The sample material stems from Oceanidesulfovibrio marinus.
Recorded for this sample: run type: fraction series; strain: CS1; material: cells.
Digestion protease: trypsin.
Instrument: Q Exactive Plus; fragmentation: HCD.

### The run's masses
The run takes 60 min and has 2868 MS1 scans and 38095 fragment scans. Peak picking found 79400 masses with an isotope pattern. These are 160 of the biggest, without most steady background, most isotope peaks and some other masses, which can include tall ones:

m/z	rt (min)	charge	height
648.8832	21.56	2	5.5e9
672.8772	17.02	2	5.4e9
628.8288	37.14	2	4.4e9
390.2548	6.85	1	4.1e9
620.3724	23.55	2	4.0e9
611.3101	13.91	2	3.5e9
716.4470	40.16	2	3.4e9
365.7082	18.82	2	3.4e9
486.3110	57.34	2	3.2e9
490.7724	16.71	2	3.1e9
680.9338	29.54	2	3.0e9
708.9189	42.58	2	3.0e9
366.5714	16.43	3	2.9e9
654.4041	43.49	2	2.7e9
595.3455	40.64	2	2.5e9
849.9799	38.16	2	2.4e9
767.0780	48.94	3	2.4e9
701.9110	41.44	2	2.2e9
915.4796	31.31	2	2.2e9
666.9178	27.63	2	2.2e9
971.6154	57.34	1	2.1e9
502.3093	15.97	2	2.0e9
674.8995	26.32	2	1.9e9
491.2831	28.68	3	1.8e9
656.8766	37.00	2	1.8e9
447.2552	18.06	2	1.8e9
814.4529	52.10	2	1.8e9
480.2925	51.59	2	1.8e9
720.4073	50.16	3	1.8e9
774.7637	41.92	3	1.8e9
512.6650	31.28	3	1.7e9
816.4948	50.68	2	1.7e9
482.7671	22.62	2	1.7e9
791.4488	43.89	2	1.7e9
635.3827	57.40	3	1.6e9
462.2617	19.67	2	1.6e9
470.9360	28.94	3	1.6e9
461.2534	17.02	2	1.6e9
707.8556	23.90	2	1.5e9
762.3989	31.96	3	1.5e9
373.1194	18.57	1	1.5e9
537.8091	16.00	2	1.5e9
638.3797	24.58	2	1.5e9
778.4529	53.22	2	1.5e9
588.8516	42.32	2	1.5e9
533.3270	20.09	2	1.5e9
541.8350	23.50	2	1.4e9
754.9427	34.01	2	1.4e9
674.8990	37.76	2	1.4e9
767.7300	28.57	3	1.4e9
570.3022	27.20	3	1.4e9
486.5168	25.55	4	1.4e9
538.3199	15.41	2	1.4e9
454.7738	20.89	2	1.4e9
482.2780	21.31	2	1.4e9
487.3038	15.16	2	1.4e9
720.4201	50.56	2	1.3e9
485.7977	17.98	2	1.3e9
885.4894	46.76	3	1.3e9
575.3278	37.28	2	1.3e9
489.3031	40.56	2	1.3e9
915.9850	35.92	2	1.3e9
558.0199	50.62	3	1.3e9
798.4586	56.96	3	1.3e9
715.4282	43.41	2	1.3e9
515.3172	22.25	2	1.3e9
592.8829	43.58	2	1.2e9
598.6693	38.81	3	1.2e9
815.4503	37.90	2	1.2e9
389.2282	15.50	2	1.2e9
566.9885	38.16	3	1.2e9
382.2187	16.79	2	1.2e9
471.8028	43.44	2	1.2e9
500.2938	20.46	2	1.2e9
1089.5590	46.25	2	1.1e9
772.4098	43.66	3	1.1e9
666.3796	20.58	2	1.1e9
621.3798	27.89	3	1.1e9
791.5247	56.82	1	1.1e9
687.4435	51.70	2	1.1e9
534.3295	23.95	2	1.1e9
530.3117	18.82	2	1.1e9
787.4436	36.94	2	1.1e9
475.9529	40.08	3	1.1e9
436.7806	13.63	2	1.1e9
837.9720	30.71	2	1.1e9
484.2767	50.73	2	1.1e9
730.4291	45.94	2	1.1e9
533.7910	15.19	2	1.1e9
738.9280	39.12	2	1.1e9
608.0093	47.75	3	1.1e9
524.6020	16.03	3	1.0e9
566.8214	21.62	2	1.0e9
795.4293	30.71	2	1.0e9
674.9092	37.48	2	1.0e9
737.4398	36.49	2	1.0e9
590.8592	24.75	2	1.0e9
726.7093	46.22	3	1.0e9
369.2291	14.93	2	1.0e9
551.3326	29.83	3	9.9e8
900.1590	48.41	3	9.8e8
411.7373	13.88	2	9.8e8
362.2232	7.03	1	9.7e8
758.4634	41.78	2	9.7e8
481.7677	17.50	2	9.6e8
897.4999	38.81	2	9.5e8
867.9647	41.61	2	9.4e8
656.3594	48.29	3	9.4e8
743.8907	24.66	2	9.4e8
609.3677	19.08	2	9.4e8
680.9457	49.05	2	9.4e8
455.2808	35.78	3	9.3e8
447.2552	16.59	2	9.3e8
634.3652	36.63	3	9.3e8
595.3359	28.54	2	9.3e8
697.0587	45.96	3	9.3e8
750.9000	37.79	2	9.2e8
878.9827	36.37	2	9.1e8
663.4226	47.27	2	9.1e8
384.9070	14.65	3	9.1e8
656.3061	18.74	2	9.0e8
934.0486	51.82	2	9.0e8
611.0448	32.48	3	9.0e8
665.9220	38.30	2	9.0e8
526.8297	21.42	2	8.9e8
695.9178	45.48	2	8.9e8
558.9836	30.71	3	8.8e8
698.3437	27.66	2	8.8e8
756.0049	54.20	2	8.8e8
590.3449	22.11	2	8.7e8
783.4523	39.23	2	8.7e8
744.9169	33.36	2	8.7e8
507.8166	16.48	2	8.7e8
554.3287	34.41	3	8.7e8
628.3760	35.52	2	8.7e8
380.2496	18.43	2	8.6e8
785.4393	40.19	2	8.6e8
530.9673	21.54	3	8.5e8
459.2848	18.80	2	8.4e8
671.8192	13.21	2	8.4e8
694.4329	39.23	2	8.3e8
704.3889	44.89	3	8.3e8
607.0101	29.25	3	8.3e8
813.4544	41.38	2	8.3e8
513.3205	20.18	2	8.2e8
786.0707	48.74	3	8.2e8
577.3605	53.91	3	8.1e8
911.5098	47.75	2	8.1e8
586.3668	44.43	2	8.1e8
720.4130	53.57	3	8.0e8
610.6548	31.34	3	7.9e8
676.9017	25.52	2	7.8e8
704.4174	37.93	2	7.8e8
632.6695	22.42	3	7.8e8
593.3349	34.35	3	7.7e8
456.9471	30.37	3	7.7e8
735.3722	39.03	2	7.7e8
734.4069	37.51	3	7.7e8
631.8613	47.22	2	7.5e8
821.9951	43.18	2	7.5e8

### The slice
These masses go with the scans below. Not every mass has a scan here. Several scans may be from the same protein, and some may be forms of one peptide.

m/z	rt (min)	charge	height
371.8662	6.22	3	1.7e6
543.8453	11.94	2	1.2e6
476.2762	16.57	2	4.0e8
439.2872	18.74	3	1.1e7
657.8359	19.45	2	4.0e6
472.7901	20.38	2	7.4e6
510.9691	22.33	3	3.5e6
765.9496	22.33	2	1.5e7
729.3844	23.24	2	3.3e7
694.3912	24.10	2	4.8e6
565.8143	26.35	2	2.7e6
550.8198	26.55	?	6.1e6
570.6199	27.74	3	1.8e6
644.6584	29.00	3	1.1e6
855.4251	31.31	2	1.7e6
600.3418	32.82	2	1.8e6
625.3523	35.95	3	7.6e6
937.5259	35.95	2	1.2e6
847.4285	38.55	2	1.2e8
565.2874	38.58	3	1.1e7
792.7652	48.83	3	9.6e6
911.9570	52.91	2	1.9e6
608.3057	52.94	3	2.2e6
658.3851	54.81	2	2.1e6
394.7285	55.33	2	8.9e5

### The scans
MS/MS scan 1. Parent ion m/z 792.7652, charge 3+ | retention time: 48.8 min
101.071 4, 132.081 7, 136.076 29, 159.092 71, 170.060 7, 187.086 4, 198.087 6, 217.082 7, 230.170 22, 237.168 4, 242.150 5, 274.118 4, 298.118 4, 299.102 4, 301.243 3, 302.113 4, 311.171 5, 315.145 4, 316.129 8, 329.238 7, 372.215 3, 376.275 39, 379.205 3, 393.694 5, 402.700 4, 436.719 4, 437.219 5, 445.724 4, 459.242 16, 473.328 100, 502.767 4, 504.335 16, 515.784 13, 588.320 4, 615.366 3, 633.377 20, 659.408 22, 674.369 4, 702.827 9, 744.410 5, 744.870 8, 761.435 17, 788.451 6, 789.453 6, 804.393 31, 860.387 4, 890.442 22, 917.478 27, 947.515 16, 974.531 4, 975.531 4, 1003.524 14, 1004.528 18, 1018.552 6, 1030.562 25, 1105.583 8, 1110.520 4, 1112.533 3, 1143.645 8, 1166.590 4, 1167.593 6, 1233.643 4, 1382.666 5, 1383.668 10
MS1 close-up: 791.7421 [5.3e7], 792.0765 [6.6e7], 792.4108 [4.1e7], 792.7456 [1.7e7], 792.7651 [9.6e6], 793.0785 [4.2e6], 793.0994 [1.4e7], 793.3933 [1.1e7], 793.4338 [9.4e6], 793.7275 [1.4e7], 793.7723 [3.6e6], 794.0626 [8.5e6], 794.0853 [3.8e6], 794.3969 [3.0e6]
Top hit: [TMT6plex]-GETATDLLLQSAWQEQK[TMT6plex]
Confidence: 99%
Source protein: 5-formyltetrahydrofolate cyclo-ligase (E8L03_16390, A0ABX6NIK1)
Fragment matches:
101.071  imm. Q
159.092  imm. W
217.082  int. TD
230.170  cleaved tag
242.150  int. LQ
315.145  int. WQ
372.215  y4-H2O^2+
376.275  y1
504.335  y2
588.320  b4
615.366  y3-H2O
633.377  y3
744.410  y4-NH3
761.435  y4
804.393  b6
917.478  b7
947.515  y5
1018.552  y6
1030.562  b8
1105.583  y7
1143.645  b9
1233.643  y8

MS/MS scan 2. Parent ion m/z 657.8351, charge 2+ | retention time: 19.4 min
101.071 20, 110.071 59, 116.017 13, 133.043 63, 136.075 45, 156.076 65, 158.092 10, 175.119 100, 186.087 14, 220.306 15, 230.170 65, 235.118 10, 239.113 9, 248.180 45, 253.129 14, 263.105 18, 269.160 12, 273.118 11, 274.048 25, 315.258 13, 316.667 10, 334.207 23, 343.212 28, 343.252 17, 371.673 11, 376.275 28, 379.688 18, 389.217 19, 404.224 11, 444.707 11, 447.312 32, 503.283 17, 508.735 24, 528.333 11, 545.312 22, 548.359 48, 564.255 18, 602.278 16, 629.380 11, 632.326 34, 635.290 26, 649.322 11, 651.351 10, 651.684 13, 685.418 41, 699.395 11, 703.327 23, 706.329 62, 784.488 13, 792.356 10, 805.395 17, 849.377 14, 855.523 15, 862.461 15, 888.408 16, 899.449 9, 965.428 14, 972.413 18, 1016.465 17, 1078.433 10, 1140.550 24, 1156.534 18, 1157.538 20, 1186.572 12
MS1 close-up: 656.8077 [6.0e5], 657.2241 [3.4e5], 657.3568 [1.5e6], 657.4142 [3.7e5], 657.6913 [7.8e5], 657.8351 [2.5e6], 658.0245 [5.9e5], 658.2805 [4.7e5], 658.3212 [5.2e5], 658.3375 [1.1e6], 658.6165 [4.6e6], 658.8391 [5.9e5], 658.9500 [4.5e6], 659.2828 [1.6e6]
Top hit: [TMT6plex]-LGQGGGYYDR
Confidence: 98%
Source protein: 5-formyltetrahydrofolate cyclo-ligase (E8L03_16390, A0ABX6NIK1)
Fragment matches:
101.071  imm. Q
136.075  imm. Y
158.092  y1-NH3
175.119  y1
230.170  cleaved tag
273.118  y2-NH3
315.258  a1
343.252  b1
528.333  b3
649.322  p-NH3^2+
699.395  b6
862.461  b7
972.413  y9
1140.550  b9
Probably co-isolated: [TMT6plex]-C[Carbamidomethyl]IEC[Carbamidomethyl]GC[Carbamidomethyl]C[Carbamidomethyl]VAAC[Carbamidomethyl]GTAR (3+), giving y4 404.224, b2 503.283, y5 564.255, b3 632.326, y6 635.290, y7 706.329, b4 792.356, y8 805.395, b5 849.377, y9 965.428

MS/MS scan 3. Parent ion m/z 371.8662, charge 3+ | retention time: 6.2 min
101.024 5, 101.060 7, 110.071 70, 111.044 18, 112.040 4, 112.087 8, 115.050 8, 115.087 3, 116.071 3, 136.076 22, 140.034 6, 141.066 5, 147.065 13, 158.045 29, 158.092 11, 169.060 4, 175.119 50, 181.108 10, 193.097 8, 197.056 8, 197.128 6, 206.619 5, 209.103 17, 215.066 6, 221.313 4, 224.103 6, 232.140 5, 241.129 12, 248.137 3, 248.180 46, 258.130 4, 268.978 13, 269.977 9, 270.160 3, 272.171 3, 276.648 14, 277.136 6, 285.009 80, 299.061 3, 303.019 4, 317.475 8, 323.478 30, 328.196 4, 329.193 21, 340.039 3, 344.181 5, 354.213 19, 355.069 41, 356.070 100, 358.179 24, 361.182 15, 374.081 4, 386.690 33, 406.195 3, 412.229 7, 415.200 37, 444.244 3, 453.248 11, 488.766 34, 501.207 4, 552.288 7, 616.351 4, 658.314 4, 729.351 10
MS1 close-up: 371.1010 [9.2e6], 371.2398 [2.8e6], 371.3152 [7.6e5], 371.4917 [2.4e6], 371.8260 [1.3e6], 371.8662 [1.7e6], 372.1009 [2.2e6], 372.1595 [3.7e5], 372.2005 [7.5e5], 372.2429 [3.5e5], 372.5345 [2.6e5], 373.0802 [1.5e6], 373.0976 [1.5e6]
Top hit: [TMT6plex]-HATVDGER
Confidence: 85%
Source protein: Phosphoribosylformylglycinamidine synthase subunit PurQ (E8L03_03400, A0ABX6NBR0)
Fragment matches:
110.071  imm. H
112.087  imm. R-NH3
158.092  y1-NH3
175.119  y1
270.160  b3^2+
361.182  y3
658.314  y6-H2O
729.351  y7-H2O

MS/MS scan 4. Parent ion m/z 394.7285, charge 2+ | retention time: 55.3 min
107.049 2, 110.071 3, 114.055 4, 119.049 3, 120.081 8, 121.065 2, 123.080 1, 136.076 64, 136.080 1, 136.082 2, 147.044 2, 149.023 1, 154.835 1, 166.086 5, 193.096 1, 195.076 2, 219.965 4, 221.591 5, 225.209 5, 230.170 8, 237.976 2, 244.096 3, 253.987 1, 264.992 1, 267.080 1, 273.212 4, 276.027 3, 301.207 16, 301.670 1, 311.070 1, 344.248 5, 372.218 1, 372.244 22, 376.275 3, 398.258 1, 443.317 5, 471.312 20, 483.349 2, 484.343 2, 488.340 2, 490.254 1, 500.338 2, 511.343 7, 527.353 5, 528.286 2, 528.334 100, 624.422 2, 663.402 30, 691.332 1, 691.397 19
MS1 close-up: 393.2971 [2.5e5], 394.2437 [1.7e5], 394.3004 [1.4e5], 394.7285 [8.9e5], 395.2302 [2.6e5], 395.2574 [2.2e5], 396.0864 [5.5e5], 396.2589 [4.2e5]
Top hit: no peptide assigned

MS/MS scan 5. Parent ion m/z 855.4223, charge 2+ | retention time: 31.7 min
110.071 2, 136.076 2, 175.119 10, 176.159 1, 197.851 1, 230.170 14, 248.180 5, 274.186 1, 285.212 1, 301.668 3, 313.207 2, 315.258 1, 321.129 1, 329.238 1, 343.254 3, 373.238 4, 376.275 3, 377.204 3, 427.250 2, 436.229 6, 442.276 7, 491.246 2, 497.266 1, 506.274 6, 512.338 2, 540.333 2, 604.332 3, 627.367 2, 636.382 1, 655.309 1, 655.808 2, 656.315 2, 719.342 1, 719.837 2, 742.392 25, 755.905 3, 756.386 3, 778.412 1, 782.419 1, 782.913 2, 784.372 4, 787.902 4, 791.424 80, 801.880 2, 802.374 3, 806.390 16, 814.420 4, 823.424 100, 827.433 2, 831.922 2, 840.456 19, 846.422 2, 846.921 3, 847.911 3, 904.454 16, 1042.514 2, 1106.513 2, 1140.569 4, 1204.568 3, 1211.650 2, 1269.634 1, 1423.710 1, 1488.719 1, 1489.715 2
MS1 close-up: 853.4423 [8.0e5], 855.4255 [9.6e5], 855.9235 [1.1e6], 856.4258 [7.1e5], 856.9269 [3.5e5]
Top hit: [TMT6plex]-M[Oxidation]NISDPVSDM[Oxidation]LAR
Confidence: 99%
Source protein: Small ribosomal subunit protein uS8 (rpsH, A0A6P1ZCN8)
Fragment matches:
175.119  y1
230.170  cleaved tag
377.204  b1
427.250  b2-CH4SO
442.276  y4-CH4SO
491.246  b2
506.274  y4
540.333  b3-CH4SO
604.332  b3
627.367  b4-CH4SO
742.392  b5-CH4SO
806.390  b5
823.424  p-CH4SO^2+
840.456  y8-CH4SO
846.422  p-H2O^2+
846.921  p-H2O^2+ isotope
904.454  y8
1042.514  y10-CH4SO
1106.513  y10
1140.569  b9-CH4SO
1204.568  b9
1269.634  y12-CH4SO

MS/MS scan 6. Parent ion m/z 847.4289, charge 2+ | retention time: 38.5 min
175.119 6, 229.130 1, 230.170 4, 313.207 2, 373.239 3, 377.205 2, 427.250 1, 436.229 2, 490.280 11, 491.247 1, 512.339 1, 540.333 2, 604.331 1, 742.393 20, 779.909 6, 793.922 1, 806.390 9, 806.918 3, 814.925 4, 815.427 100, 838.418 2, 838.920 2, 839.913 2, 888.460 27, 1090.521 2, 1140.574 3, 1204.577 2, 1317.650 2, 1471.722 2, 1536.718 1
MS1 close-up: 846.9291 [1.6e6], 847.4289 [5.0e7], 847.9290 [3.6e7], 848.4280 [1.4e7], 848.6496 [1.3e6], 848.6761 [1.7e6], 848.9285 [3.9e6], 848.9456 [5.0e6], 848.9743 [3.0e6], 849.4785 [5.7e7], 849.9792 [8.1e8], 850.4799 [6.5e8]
Relative to scan 5, the neutral mass is about 15.99 Da lighter. Recurring here: scan 5's b1, b2, b3, b5, b9 and y1. Moved by the same mass: scan 5's y4 to 490.280, y8 to 888.460, y10 to 1090.521.
Top hit: [TMT6plex]-M[Oxidation]NISDPVSDMLAR
Confidence: 99%
Source protein: Small ribosomal subunit protein uS8 (rpsH, A0A6P1ZCN8)
Fragment matches:
175.119  y1
229.130  y2-NH3
230.170  cleaved tag
377.205  b1
427.250  b2-CH4SO
490.280  y4
491.247  b2
540.333  b3-CH4SO
604.331  b3
742.393  b5-CH4SO
806.390  b5
815.427  p-CH4SO^2+
838.418  p-H2O^2+
838.920  p-NH3^2+
888.460  y8
1090.521  y10
1140.574  b9-CH4SO
1204.577  b9
1317.650  y12

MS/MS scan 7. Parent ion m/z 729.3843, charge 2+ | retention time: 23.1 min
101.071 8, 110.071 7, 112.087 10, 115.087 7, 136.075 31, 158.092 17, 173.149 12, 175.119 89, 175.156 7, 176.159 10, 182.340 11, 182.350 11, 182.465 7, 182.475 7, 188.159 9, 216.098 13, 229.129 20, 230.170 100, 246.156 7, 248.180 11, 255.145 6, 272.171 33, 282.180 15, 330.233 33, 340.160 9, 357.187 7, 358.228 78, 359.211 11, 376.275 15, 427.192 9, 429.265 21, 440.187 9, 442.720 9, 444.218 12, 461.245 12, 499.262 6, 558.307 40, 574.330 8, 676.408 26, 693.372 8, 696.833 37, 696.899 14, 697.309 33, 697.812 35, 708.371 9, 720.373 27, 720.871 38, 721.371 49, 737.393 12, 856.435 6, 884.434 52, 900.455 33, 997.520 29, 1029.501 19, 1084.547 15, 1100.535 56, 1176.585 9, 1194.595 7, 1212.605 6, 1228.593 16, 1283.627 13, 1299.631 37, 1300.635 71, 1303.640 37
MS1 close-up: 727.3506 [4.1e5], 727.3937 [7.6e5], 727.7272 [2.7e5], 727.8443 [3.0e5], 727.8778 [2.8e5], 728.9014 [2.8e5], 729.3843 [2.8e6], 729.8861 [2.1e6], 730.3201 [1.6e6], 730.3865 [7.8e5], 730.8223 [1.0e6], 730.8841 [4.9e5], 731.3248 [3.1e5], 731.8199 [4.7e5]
Top hit: [TMT6plex]-QAEYYISQAR
Confidence: 99%
Source protein: Zinc finger/thioredoxin putative domain-containing protein (DQK91_14990, A0A6P1ZGJ0)
Fragment matches:
101.071  imm. Q
112.087  imm. R-NH3
136.075  imm. Y
158.092  y1-NH3
175.119  y1
216.098  int. SQ
229.129  y2-NH3
230.170  cleaved tag
246.156  y2
330.233  a1
357.187  y3-NH3
358.228  b1
429.265  b2
444.218  y4-NH3
461.245  y4
558.307  b3
574.330  y5
693.372  a4
720.373  p-H2O^2+
720.871  p-NH3^2+
721.371  b4
737.393  y6
856.435  a5
884.434  b5
900.455  y7
997.520  b6
1029.501  y8
1084.547  b7
1100.535  y9
1194.595  b8-H2O
1212.605  b8

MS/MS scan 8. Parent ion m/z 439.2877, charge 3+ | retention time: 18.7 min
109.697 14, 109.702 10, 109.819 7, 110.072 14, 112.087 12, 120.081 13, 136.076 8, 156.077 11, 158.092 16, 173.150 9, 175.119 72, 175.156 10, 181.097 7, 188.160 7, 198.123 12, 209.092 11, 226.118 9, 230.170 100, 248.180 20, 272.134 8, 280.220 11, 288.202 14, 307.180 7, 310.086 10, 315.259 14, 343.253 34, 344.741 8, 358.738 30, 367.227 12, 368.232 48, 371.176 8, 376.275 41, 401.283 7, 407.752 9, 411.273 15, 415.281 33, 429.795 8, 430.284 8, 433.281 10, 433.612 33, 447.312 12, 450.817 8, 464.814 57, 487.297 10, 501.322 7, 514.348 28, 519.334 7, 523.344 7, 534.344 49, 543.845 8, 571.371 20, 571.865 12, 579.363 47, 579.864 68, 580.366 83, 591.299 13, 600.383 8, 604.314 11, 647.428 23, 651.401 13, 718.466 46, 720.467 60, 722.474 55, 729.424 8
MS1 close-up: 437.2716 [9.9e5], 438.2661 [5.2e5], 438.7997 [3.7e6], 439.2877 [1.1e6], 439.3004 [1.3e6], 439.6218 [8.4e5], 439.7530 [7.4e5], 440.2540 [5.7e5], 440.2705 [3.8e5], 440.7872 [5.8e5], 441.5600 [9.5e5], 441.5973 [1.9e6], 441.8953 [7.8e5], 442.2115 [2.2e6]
Top hit: [TMT6plex]-K[TMT6plex]EIVVNR
Confidence: 99%
Source protein: Zinc finger/thioredoxin putative domain-containing protein (DQK91_14990, A0A6P1ZGJ0)
Fragment matches:
112.087  imm. R-NH3
158.092  y1-NH3
175.119  y1
230.170  cleaved tag
272.134  y2-NH3
358.738  b2^2+
415.281  b3^2+
433.281  p-H2O^3+
433.612  p-NH3^3+
464.814  b4^2+
487.297  y4
514.348  b5^2+
571.371  b6^2+
600.383  y5
729.424  y6

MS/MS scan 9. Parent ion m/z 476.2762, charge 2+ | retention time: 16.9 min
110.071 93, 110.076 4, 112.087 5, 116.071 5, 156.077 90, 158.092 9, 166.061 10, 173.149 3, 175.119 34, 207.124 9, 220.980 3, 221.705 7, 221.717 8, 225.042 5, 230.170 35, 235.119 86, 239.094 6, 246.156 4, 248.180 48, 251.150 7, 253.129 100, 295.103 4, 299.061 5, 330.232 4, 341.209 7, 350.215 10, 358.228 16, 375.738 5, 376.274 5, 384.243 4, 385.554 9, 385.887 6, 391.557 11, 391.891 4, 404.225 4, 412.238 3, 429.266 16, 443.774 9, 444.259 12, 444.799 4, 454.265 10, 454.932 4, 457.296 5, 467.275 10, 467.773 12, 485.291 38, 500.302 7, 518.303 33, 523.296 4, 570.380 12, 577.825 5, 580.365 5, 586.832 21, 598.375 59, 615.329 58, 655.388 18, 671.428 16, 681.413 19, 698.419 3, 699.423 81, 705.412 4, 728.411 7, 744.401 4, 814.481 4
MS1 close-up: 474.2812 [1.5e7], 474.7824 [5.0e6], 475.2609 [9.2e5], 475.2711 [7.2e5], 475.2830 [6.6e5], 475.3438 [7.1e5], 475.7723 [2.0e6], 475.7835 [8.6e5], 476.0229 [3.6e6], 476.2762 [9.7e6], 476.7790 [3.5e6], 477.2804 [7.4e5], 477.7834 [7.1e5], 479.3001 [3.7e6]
Top hit: unidentified

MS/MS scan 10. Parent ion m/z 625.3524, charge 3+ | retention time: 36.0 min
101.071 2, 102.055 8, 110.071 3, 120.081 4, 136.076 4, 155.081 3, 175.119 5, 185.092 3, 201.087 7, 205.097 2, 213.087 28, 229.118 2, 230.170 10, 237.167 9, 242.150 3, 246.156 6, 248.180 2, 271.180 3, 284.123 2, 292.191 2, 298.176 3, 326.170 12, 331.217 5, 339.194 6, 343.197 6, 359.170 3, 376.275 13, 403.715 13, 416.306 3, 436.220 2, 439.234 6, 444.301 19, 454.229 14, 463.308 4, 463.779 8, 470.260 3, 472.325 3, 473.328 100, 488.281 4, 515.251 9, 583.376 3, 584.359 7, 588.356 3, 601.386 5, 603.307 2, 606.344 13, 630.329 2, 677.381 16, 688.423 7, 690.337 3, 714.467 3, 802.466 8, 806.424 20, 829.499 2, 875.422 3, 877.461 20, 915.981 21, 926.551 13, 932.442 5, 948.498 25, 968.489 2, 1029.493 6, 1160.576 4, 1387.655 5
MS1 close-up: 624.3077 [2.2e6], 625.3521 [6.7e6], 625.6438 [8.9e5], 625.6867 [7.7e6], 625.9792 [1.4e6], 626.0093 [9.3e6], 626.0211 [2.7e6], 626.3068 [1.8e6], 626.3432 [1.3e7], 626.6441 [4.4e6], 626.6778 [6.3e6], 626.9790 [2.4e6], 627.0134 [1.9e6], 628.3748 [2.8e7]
Top hit: [TMT6plex]-FTGAAEAAPDLQPK[TMT6plex]
Confidence: 99%
Source protein: Malto-oligosyltrehalose trehalohydrolase (treZ, A0A6P1ZES5)
Fragment matches:
101.071  imm. Q
102.055  imm. E
120.081  imm. F
185.092  int. PD-CO
201.087  int. AE
213.087  int. PD
229.118  int. DL
230.170  cleaved tag
237.167  y2^2+
242.150  int. LQ
284.123  int. APD
326.170  int. PDL
376.275  y1
454.229  int. PDLQ
463.779  y6^2+
473.328  y2
583.376  y3-H2O
584.359  y3-NH3
601.386  y3
606.344  b4
677.381  b5
714.467  y4
806.424  b6
829.499  y5
877.461  b7
926.551  y6
948.498  b8
1160.576  b10

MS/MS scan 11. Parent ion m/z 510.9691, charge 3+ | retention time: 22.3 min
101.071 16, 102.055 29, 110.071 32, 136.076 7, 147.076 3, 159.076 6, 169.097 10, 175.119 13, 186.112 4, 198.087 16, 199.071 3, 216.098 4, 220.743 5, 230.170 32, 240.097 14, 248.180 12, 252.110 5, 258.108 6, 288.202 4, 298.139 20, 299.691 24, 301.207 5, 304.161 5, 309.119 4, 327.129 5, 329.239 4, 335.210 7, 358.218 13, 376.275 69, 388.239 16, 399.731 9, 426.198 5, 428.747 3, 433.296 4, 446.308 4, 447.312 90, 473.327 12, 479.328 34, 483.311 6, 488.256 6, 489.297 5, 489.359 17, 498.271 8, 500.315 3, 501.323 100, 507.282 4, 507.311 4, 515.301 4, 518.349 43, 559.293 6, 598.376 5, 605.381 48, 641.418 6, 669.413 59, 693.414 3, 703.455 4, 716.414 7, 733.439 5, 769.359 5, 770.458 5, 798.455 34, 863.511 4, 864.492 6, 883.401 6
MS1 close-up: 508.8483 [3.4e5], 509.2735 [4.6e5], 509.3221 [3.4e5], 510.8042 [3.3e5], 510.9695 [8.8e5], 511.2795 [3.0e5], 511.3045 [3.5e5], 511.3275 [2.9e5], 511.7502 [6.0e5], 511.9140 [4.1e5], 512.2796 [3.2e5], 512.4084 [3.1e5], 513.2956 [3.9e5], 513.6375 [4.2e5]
Top hit: [TMT6plex]-ASLPAEQSAAK[TMT6plex]
Confidence: 99%
Source protein: 5-formyltetrahydrofolate cyclo-ligase (E8L03_16390, A0ABX6NIK1)
Fragment matches:
101.071  imm. Q
102.055  imm. E
159.076  int. SA
169.097  int. PA
198.087  int. QS-H2O
216.098  int. QS
230.170  cleaved tag
240.097  int. EQ-H2O
258.108  int. EQ
298.139  int. PAE
301.207  b1
358.218  y5-H2O^2+
376.275  y1
388.239  b2
426.198  int. PAEQ
447.312  y2
473.327  a3
483.311  b3-H2O
501.323  b3
518.349  y3
598.376  b4
605.381  y4
641.418  a5
669.413  b5
716.414  y5-NH3
733.439  y5
770.458  a6
798.455  b6

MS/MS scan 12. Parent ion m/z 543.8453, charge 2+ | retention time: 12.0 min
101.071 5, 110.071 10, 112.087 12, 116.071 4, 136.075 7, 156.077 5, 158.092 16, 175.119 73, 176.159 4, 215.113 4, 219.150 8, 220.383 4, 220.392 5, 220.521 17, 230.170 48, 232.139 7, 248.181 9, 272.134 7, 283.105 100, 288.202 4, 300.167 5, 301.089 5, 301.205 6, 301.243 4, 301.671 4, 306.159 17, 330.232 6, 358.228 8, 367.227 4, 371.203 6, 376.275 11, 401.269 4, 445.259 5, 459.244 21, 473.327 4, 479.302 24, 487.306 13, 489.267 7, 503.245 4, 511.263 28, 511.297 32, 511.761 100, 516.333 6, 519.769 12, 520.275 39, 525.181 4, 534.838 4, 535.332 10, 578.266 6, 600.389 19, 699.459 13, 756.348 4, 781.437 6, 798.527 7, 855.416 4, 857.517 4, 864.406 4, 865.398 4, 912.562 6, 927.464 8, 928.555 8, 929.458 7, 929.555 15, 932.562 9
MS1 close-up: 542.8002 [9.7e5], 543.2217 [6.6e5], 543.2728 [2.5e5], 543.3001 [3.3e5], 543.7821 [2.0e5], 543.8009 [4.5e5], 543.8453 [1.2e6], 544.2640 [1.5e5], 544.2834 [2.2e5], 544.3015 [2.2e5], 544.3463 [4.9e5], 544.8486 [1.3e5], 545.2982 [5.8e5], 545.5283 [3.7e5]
Top hit: [TMT6plex]-KEIVVNR
Confidence: 50%
Also possible: K[TMT6plex]EIVVNR, 15%
Source protein: Zinc finger/thioredoxin putative domain-containing protein (DQK91_14990, A0A6P1ZGJ0), if the peptide is right
Fragment matches (top candidate):
112.087  imm. R-NH3
158.092  y1-NH3
175.119  y1
230.170  cleaved tag
272.134  y2-NH3
371.203  y3-NH3
487.306  b2
534.838  p-H2O^2+
535.332  p-NH3^2+
600.389  b3
699.459  b4
798.527  b5
912.562  b6

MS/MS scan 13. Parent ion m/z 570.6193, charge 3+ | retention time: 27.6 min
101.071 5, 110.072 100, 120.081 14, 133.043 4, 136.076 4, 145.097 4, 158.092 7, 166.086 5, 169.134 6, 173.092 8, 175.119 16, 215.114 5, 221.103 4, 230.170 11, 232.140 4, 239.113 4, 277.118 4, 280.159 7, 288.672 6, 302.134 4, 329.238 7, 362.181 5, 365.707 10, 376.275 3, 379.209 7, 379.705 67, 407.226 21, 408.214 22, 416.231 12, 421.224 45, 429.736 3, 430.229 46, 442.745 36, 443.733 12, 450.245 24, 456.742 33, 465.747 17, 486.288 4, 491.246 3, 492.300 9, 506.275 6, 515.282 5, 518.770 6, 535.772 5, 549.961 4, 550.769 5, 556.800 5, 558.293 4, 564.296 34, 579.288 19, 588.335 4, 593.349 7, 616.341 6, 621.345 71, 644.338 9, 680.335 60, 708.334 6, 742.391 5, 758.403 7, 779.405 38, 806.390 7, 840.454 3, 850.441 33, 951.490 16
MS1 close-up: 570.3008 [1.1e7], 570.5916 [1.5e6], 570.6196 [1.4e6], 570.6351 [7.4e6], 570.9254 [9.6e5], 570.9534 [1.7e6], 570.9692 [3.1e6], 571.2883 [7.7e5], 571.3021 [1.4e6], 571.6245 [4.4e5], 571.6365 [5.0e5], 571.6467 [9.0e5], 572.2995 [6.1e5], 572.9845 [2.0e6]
Same neutral mass as scan 5, at another charge, but 4 min earlier. The peaks in common include that scan's b2, b5, y1 and y4.
Top hit: [TMT6plex]-M[Oxidation]NISDPVSDM[Oxidation]LAR
Confidence: 90%
Source protein: Small ribosomal subunit protein uS8 (rpsH, A0A6P1ZCN8)
Fragment matches:
158.092  y1-NH3
175.119  y1
230.170  cleaved tag
491.246  b2
506.275  y4
644.338  y6-CH4SO
708.334  y6
742.391  b5-CH4SO
806.390  b5
840.454  y8-CH4SO
Probably co-isolated: [TMT6plex]-VYEHTAVTEAFGR (3+), giving y2 232.140, y3 379.209, y4 450.245, b2 492.300, y5 579.288, b3 621.345, y6 680.335, b4 758.403, y7 779.405, y8 850.441, y9 951.490

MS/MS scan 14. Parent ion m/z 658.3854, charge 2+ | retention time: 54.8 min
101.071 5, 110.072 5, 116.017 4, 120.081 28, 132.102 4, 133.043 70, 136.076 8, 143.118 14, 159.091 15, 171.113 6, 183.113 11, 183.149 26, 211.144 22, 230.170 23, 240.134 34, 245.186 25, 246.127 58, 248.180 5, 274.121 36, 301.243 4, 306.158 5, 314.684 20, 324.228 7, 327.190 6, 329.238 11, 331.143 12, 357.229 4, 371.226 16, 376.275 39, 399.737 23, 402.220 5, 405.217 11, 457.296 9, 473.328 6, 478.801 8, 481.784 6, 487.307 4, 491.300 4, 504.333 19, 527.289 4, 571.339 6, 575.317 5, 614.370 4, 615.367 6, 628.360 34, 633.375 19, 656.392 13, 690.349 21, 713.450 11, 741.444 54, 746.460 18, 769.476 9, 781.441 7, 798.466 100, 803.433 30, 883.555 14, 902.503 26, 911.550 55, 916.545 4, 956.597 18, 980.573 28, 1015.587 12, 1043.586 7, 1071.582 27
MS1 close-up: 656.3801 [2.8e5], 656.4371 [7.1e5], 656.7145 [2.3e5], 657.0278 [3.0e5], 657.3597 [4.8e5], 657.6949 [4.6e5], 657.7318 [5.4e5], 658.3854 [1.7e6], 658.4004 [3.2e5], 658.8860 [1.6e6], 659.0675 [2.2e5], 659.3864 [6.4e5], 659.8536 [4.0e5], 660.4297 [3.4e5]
Top hit: [TMT6plex]-VQNGLGIC[Carbamidomethyl]IL
Confidence: 99%
Source protein: Small ribosomal subunit protein uS8 (rpsH, A0A6P1ZCN8)
Fragment matches:
101.071  imm. Q
132.102  y1
133.043  imm. C(cam)
230.170  cleaved tag
245.186  y2
301.243  a1
329.238  b1
331.143  int. GIC[Carbamidomethyl]
405.217  y3
457.296  b2
571.339  b3
575.317  y5
628.360  b4
713.450  a5
741.444  b5
781.441  b6-NH3
798.466  b6
883.555  a7
911.550  b7
1043.586  a8
1071.582  b8

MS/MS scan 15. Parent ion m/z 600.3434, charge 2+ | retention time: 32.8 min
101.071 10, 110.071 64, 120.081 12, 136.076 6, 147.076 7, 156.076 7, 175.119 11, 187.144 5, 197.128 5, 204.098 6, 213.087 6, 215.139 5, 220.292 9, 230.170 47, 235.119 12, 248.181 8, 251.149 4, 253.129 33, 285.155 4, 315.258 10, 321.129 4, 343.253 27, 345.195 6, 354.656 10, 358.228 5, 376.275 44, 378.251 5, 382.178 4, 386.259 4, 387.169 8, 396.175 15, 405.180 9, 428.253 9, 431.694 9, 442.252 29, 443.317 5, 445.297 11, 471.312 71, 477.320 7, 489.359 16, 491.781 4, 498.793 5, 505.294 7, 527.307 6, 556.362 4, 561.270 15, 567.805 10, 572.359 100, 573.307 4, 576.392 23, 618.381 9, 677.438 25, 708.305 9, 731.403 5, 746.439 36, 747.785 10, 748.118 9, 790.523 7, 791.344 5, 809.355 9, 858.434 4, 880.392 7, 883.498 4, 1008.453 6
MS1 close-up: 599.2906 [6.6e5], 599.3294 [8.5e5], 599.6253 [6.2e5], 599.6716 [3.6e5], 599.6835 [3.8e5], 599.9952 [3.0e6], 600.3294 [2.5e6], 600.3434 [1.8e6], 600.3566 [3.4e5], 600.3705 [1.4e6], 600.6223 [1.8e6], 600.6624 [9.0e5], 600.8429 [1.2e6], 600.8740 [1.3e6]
Top hit: [TMT6plex]-QFLQHLGQ
Confidence: 99%
Source protein: Tetratricopeptide repeat protein (E8L03_07180, A0ABX6NDP3)
Fragment matches:
101.071  imm. Q
110.071  imm. H
120.081  imm. F
147.076  y1
204.098  y2
230.170  cleaved tag
358.228  b1
442.252  b5^2+
498.793  b6^2+
505.294  b2
527.307  b7^2+
618.381  b3
746.439  b4
883.498  b5
Probably co-isolated: [TMT6plex]-DTDM[Oxidation]TAQLTSIK[TMT6plex] (3+), giving y1 376.275, y2 489.359, b3 561.270, y3 576.392, y4 677.438, b4 708.305, y5 790.523, b5 809.355, b6 880.392, b7 1008.453

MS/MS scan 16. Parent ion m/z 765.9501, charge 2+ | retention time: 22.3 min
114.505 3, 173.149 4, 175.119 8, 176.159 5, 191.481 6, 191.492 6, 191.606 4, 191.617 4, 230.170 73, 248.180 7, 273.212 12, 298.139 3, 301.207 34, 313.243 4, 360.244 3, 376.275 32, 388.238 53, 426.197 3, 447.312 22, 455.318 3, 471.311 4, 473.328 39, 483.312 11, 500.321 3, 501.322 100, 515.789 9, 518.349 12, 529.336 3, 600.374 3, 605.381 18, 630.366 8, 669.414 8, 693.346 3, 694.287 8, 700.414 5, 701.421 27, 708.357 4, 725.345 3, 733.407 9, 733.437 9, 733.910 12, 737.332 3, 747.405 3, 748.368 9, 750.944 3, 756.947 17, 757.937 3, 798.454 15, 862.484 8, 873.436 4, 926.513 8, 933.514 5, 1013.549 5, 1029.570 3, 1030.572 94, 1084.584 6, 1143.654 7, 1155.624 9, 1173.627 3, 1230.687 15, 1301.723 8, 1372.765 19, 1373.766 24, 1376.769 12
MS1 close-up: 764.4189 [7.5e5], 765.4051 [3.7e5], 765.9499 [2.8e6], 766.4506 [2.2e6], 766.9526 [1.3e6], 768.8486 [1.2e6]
Same neutral mass as scan 11, in a different charge state and at about the same time. Recurring here: scan 11's b3, b5, b6, y1, y2, y3, y4 and y5.
Top hit: [TMT6plex]-ASLPAEQSAAK[TMT6plex]
Confidence: 99%
Source protein: 5-formyltetrahydrofolate cyclo-ligase (E8L03_16390, A0ABX6NIK1)
Fragment matches:
230.170  cleaved tag
273.212  a1
298.139  int. PAE
301.207  b1
360.244  a2
376.275  y1
388.238  b2
426.197  int. PAEQ
447.312  y2
473.328  a3
483.312  b3-H2O
501.322  b3
515.789  y8^2+
518.349  y3
605.381  y4
669.414  b5
733.437  y5
756.947  p-H2O^2+
798.454  b6
862.484  y6
926.513  b7
933.514  y7
1013.549  b8
1030.572  y8
1084.584  b9
1143.654  y9
1155.624  b10
1230.687  y10

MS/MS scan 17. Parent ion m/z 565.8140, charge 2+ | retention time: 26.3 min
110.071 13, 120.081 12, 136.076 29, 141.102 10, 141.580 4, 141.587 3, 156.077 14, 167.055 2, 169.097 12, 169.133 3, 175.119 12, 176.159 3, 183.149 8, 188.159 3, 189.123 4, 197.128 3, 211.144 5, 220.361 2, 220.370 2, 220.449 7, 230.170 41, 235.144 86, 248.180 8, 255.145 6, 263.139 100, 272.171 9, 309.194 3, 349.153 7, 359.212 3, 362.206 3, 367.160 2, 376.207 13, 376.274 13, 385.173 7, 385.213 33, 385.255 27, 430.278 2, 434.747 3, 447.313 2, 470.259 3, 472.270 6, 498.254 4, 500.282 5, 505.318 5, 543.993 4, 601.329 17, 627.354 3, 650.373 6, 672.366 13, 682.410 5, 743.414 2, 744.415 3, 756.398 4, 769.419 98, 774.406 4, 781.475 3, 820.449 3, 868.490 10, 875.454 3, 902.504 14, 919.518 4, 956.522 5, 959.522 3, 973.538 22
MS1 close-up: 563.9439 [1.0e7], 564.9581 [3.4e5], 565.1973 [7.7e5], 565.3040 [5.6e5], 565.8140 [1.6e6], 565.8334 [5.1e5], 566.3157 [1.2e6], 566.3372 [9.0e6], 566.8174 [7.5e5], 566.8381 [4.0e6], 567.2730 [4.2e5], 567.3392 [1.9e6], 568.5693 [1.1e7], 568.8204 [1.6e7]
Top hit: VYVPATDIPR
Confidence: 99%
Source protein: Small ribosomal subunit protein uS8 (rpsH, A0A6P1ZCN8)
Fragment matches:
136.076  imm. Y
141.102  int. PA-CO
169.097  int. PA
169.133  int. VP-CO
175.119  y1
183.149  int. IP-CO
197.128  int. VP
211.144  int. IP
235.144  a2
255.145  y2-NH3
263.139  b2
272.171  y2
362.206  b3
376.207  y7-H2O^2+
385.173  int. PATD
385.213  y7^2+
385.255  y3
434.747  y8^2+
498.254  int. PATDI
500.282  y4
601.329  y5
672.366  y6
769.419  y7
868.490  y8

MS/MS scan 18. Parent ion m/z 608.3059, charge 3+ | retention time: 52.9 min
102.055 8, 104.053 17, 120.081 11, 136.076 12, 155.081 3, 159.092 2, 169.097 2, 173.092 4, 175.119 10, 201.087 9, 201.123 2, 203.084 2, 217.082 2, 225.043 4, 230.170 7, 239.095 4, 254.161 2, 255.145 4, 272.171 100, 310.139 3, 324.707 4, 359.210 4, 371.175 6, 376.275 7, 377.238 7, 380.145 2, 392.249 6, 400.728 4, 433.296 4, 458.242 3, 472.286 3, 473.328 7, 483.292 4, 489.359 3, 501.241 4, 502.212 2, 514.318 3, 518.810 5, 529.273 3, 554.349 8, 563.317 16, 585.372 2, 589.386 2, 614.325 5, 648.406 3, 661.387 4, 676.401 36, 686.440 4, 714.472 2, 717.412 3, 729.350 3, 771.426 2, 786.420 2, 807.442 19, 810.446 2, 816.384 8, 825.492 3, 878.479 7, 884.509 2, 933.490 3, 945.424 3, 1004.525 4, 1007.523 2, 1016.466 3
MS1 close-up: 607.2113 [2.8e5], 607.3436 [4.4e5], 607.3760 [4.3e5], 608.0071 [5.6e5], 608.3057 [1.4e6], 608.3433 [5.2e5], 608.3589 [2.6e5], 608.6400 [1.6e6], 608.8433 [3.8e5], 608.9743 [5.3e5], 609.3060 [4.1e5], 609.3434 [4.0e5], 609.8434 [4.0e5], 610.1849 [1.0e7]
Top hit: [TMT6plex]-FWLMAESDLNDPR
Confidence: 99%
Source protein: Malto-oligosyltrehalose trehalohydrolase (treZ, A0A6P1ZES5)
Fragment matches:
102.055  imm. E
104.053  imm. M
120.081  imm. F
159.092  imm. W
173.092  int. AE-CO
175.119  y1
201.087  int. AE
203.084  int. MA
217.082  int. ES
230.170  cleaved tag
254.161  y2-H2O
255.145  y2-NH3
272.171  y2
377.238  b1
501.241  y4
563.317  b2
614.325  y5
648.406  a3
676.401  b3
729.350  y6
807.442  b4
816.384  y7
878.479  b5
945.424  y8
1007.523  b6
1016.466  y9

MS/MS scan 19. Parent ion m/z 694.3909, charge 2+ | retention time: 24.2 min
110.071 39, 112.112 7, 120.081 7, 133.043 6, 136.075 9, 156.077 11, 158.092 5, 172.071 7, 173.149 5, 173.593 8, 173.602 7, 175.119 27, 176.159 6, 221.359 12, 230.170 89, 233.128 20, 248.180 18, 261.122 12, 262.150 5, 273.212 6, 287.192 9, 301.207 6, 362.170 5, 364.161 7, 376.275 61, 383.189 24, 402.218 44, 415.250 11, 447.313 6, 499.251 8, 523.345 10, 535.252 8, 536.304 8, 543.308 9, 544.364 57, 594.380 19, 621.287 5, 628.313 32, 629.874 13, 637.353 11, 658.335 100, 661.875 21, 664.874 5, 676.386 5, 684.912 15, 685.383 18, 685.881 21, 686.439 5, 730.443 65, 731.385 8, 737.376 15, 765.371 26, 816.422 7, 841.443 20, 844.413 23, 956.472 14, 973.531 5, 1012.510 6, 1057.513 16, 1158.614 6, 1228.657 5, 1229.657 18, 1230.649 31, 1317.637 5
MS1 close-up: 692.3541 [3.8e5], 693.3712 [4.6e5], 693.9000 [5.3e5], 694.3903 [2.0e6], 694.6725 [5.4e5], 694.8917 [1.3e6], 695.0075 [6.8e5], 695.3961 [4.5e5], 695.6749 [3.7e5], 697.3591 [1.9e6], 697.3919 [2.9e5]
Top hit: [TMT6plex]-GQQDWPAK[TMT6plex]
Confidence: 99%
Source protein: Phosphonate ABC transporter substrate-binding protein (phnD, A0A6P1ZC41)
Fragment matches:
230.170  cleaved tag
287.192  b1
376.275  y1
415.250  b2
447.313  y2
543.308  b3
544.364  y3
658.335  b4
685.383  p-H2O^2+
685.881  p-NH3^2+
730.443  y4
816.422  a5
844.413  b5
973.531  y6
1012.510  b7

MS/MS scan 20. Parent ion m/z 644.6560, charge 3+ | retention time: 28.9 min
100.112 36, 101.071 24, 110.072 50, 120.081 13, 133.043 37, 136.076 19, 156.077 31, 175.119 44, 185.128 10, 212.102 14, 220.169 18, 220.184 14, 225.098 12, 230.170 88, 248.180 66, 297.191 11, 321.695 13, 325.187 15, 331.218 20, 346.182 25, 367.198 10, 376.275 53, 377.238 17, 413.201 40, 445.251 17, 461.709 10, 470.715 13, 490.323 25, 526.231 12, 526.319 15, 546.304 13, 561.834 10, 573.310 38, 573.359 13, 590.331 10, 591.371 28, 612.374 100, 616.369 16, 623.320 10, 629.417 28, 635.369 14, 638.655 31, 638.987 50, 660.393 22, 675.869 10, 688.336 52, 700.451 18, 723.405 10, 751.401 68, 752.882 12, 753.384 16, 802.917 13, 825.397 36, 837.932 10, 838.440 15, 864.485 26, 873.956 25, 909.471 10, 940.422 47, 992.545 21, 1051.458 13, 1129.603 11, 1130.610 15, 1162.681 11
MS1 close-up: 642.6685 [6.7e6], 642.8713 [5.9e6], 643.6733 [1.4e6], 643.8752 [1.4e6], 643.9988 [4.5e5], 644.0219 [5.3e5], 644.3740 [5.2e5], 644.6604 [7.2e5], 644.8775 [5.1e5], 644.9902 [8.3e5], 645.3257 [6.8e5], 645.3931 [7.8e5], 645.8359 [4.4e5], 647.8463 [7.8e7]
Top hit: [TMT6plex]-FITC[Carbamidomethyl]IQN[Deamidated]HDQVGNR
Confidence: 99%
Source protein: Malto-oligosyltrehalose trehalohydrolase (treZ, A0A6P1ZES5)
Fragment matches:
101.071  imm. Q
110.072  imm. H
120.081  imm. F
133.043  imm. C(cam)
175.119  y1
230.170  cleaved tag
346.182  y3
377.238  b1
413.201  y7^2+
445.251  y4
461.709  y8-H2O^2+
470.715  y8^2+
490.323  b2
526.231  y9-NH3^2+
573.310  y5
573.359  b3-H2O
591.371  b3
638.655  p-H2O^3+
638.987  p-NH3^3+
688.336  y6
723.405  a4
751.401  b4
825.397  y7
864.485  b5
940.422  y8
992.545  b6
1051.458  y9-NH3

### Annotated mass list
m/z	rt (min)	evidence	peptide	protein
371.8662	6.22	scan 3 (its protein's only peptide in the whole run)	[TMT6plex]-HATVDGER	Phosphoribosylformylglycinamidine synthase subunit PurQ (A0ABX6NBR0) (rests on one peptide)
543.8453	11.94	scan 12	[TMT6plex]-KEIVVNR (uncertain)	Zinc finger/thioredoxin putative domain-containing protein (A0A6P1ZGJ0), if the peptide is right
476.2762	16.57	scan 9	not assigned	-
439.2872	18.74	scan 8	[TMT6plex]-K[TMT6plex]EIVVNR	Zinc finger/thioredoxin putative domain-containing protein (A0A6P1ZGJ0)
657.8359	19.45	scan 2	[TMT6plex]-LGQGGGYYDR	5-formyltetrahydrofolate cyclo-ligase (A0ABX6NIK1)
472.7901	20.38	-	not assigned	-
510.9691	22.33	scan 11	[TMT6plex]-ASLPAEQSAAK[TMT6plex]	5-formyltetrahydrofolate cyclo-ligase (A0ABX6NIK1)
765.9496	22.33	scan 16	[TMT6plex]-ASLPAEQSAAK[TMT6plex]	5-formyltetrahydrofolate cyclo-ligase (A0ABX6NIK1)
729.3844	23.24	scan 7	[TMT6plex]-QAEYYISQAR	Zinc finger/thioredoxin putative domain-containing protein (A0A6P1ZGJ0)
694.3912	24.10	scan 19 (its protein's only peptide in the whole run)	[TMT6plex]-GQQDWPAK[TMT6plex]	phnD (rests on one peptide)
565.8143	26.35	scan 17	VYVPATDIPR	rpsH
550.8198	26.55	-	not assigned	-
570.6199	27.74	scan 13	[TMT6plex]-M[Oxidation]NISDPVSDM[Oxidation]LAR	rpsH
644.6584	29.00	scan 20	[TMT6plex]-FITC[Carbamidomethyl]IQN[Deamidated]HDQVGNR	treZ
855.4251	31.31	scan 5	[TMT6plex]-M[Oxidation]NISDPVSDM[Oxidation]LAR	rpsH
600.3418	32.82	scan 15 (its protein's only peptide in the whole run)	[TMT6plex]-QFLQHLGQ	Tetratricopeptide repeat protein (A0ABX6NDP3) (rests on one peptide)
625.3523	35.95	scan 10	[TMT6plex]-FTGAAEAAPDLQPK[TMT6plex]	treZ
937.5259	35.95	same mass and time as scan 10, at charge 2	[TMT6plex]-FTGAAEAAPDLQPK[TMT6plex]	treZ
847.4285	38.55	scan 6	[TMT6plex]-M[Oxidation]NISDPVSDMLAR	rpsH
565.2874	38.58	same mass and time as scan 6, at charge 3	[TMT6plex]-M[Oxidation]NISDPVSDMLAR	rpsH
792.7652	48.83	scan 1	[TMT6plex]-GETATDLLLQSAWQEQK[TMT6plex]	5-formyltetrahydrofolate cyclo-ligase (A0ABX6NIK1)
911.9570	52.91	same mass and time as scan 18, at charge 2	[TMT6plex]-FWLMAESDLNDPR	treZ
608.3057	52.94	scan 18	[TMT6plex]-FWLMAESDLNDPR	treZ
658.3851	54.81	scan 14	[TMT6plex]-VQNGLGIC[Carbamidomethyl]IL	rpsH
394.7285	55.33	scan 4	not assigned	-

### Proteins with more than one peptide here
- Scans 1, 2, 11 and 16: 3 peptides of 5-formyltetrahydrofolate cyclo-ligase (E8L03_16390, A0ABX6NIK1). These scans cover residues 34-44, 72-88 and 154-163 of its 209 residues.
- Scans 5, 6, 13, 14 and 17: 3 peptides of Small ribosomal subunit protein uS8 (rpsH, A0A6P1ZCN8). These scans cover residues 1-13 and 82-101 of its 127 residues.
- Scans 7 and 8: 2 peptides of Zinc finger/thioredoxin putative domain-containing protein (DQK91_14990, A0A6P1ZGJ0). These scans cover residues 34-40 and 94-103 of its 206 residues. Scan 12 may belong here too.
- Scans 10, 18 and 20: 3 peptides of Malto-oligosyltrehalose trehalohydrolase (treZ, A0A6P1ZES5). These scans cover residues 298-310, 389-402 and 580-593 of its 604 residues.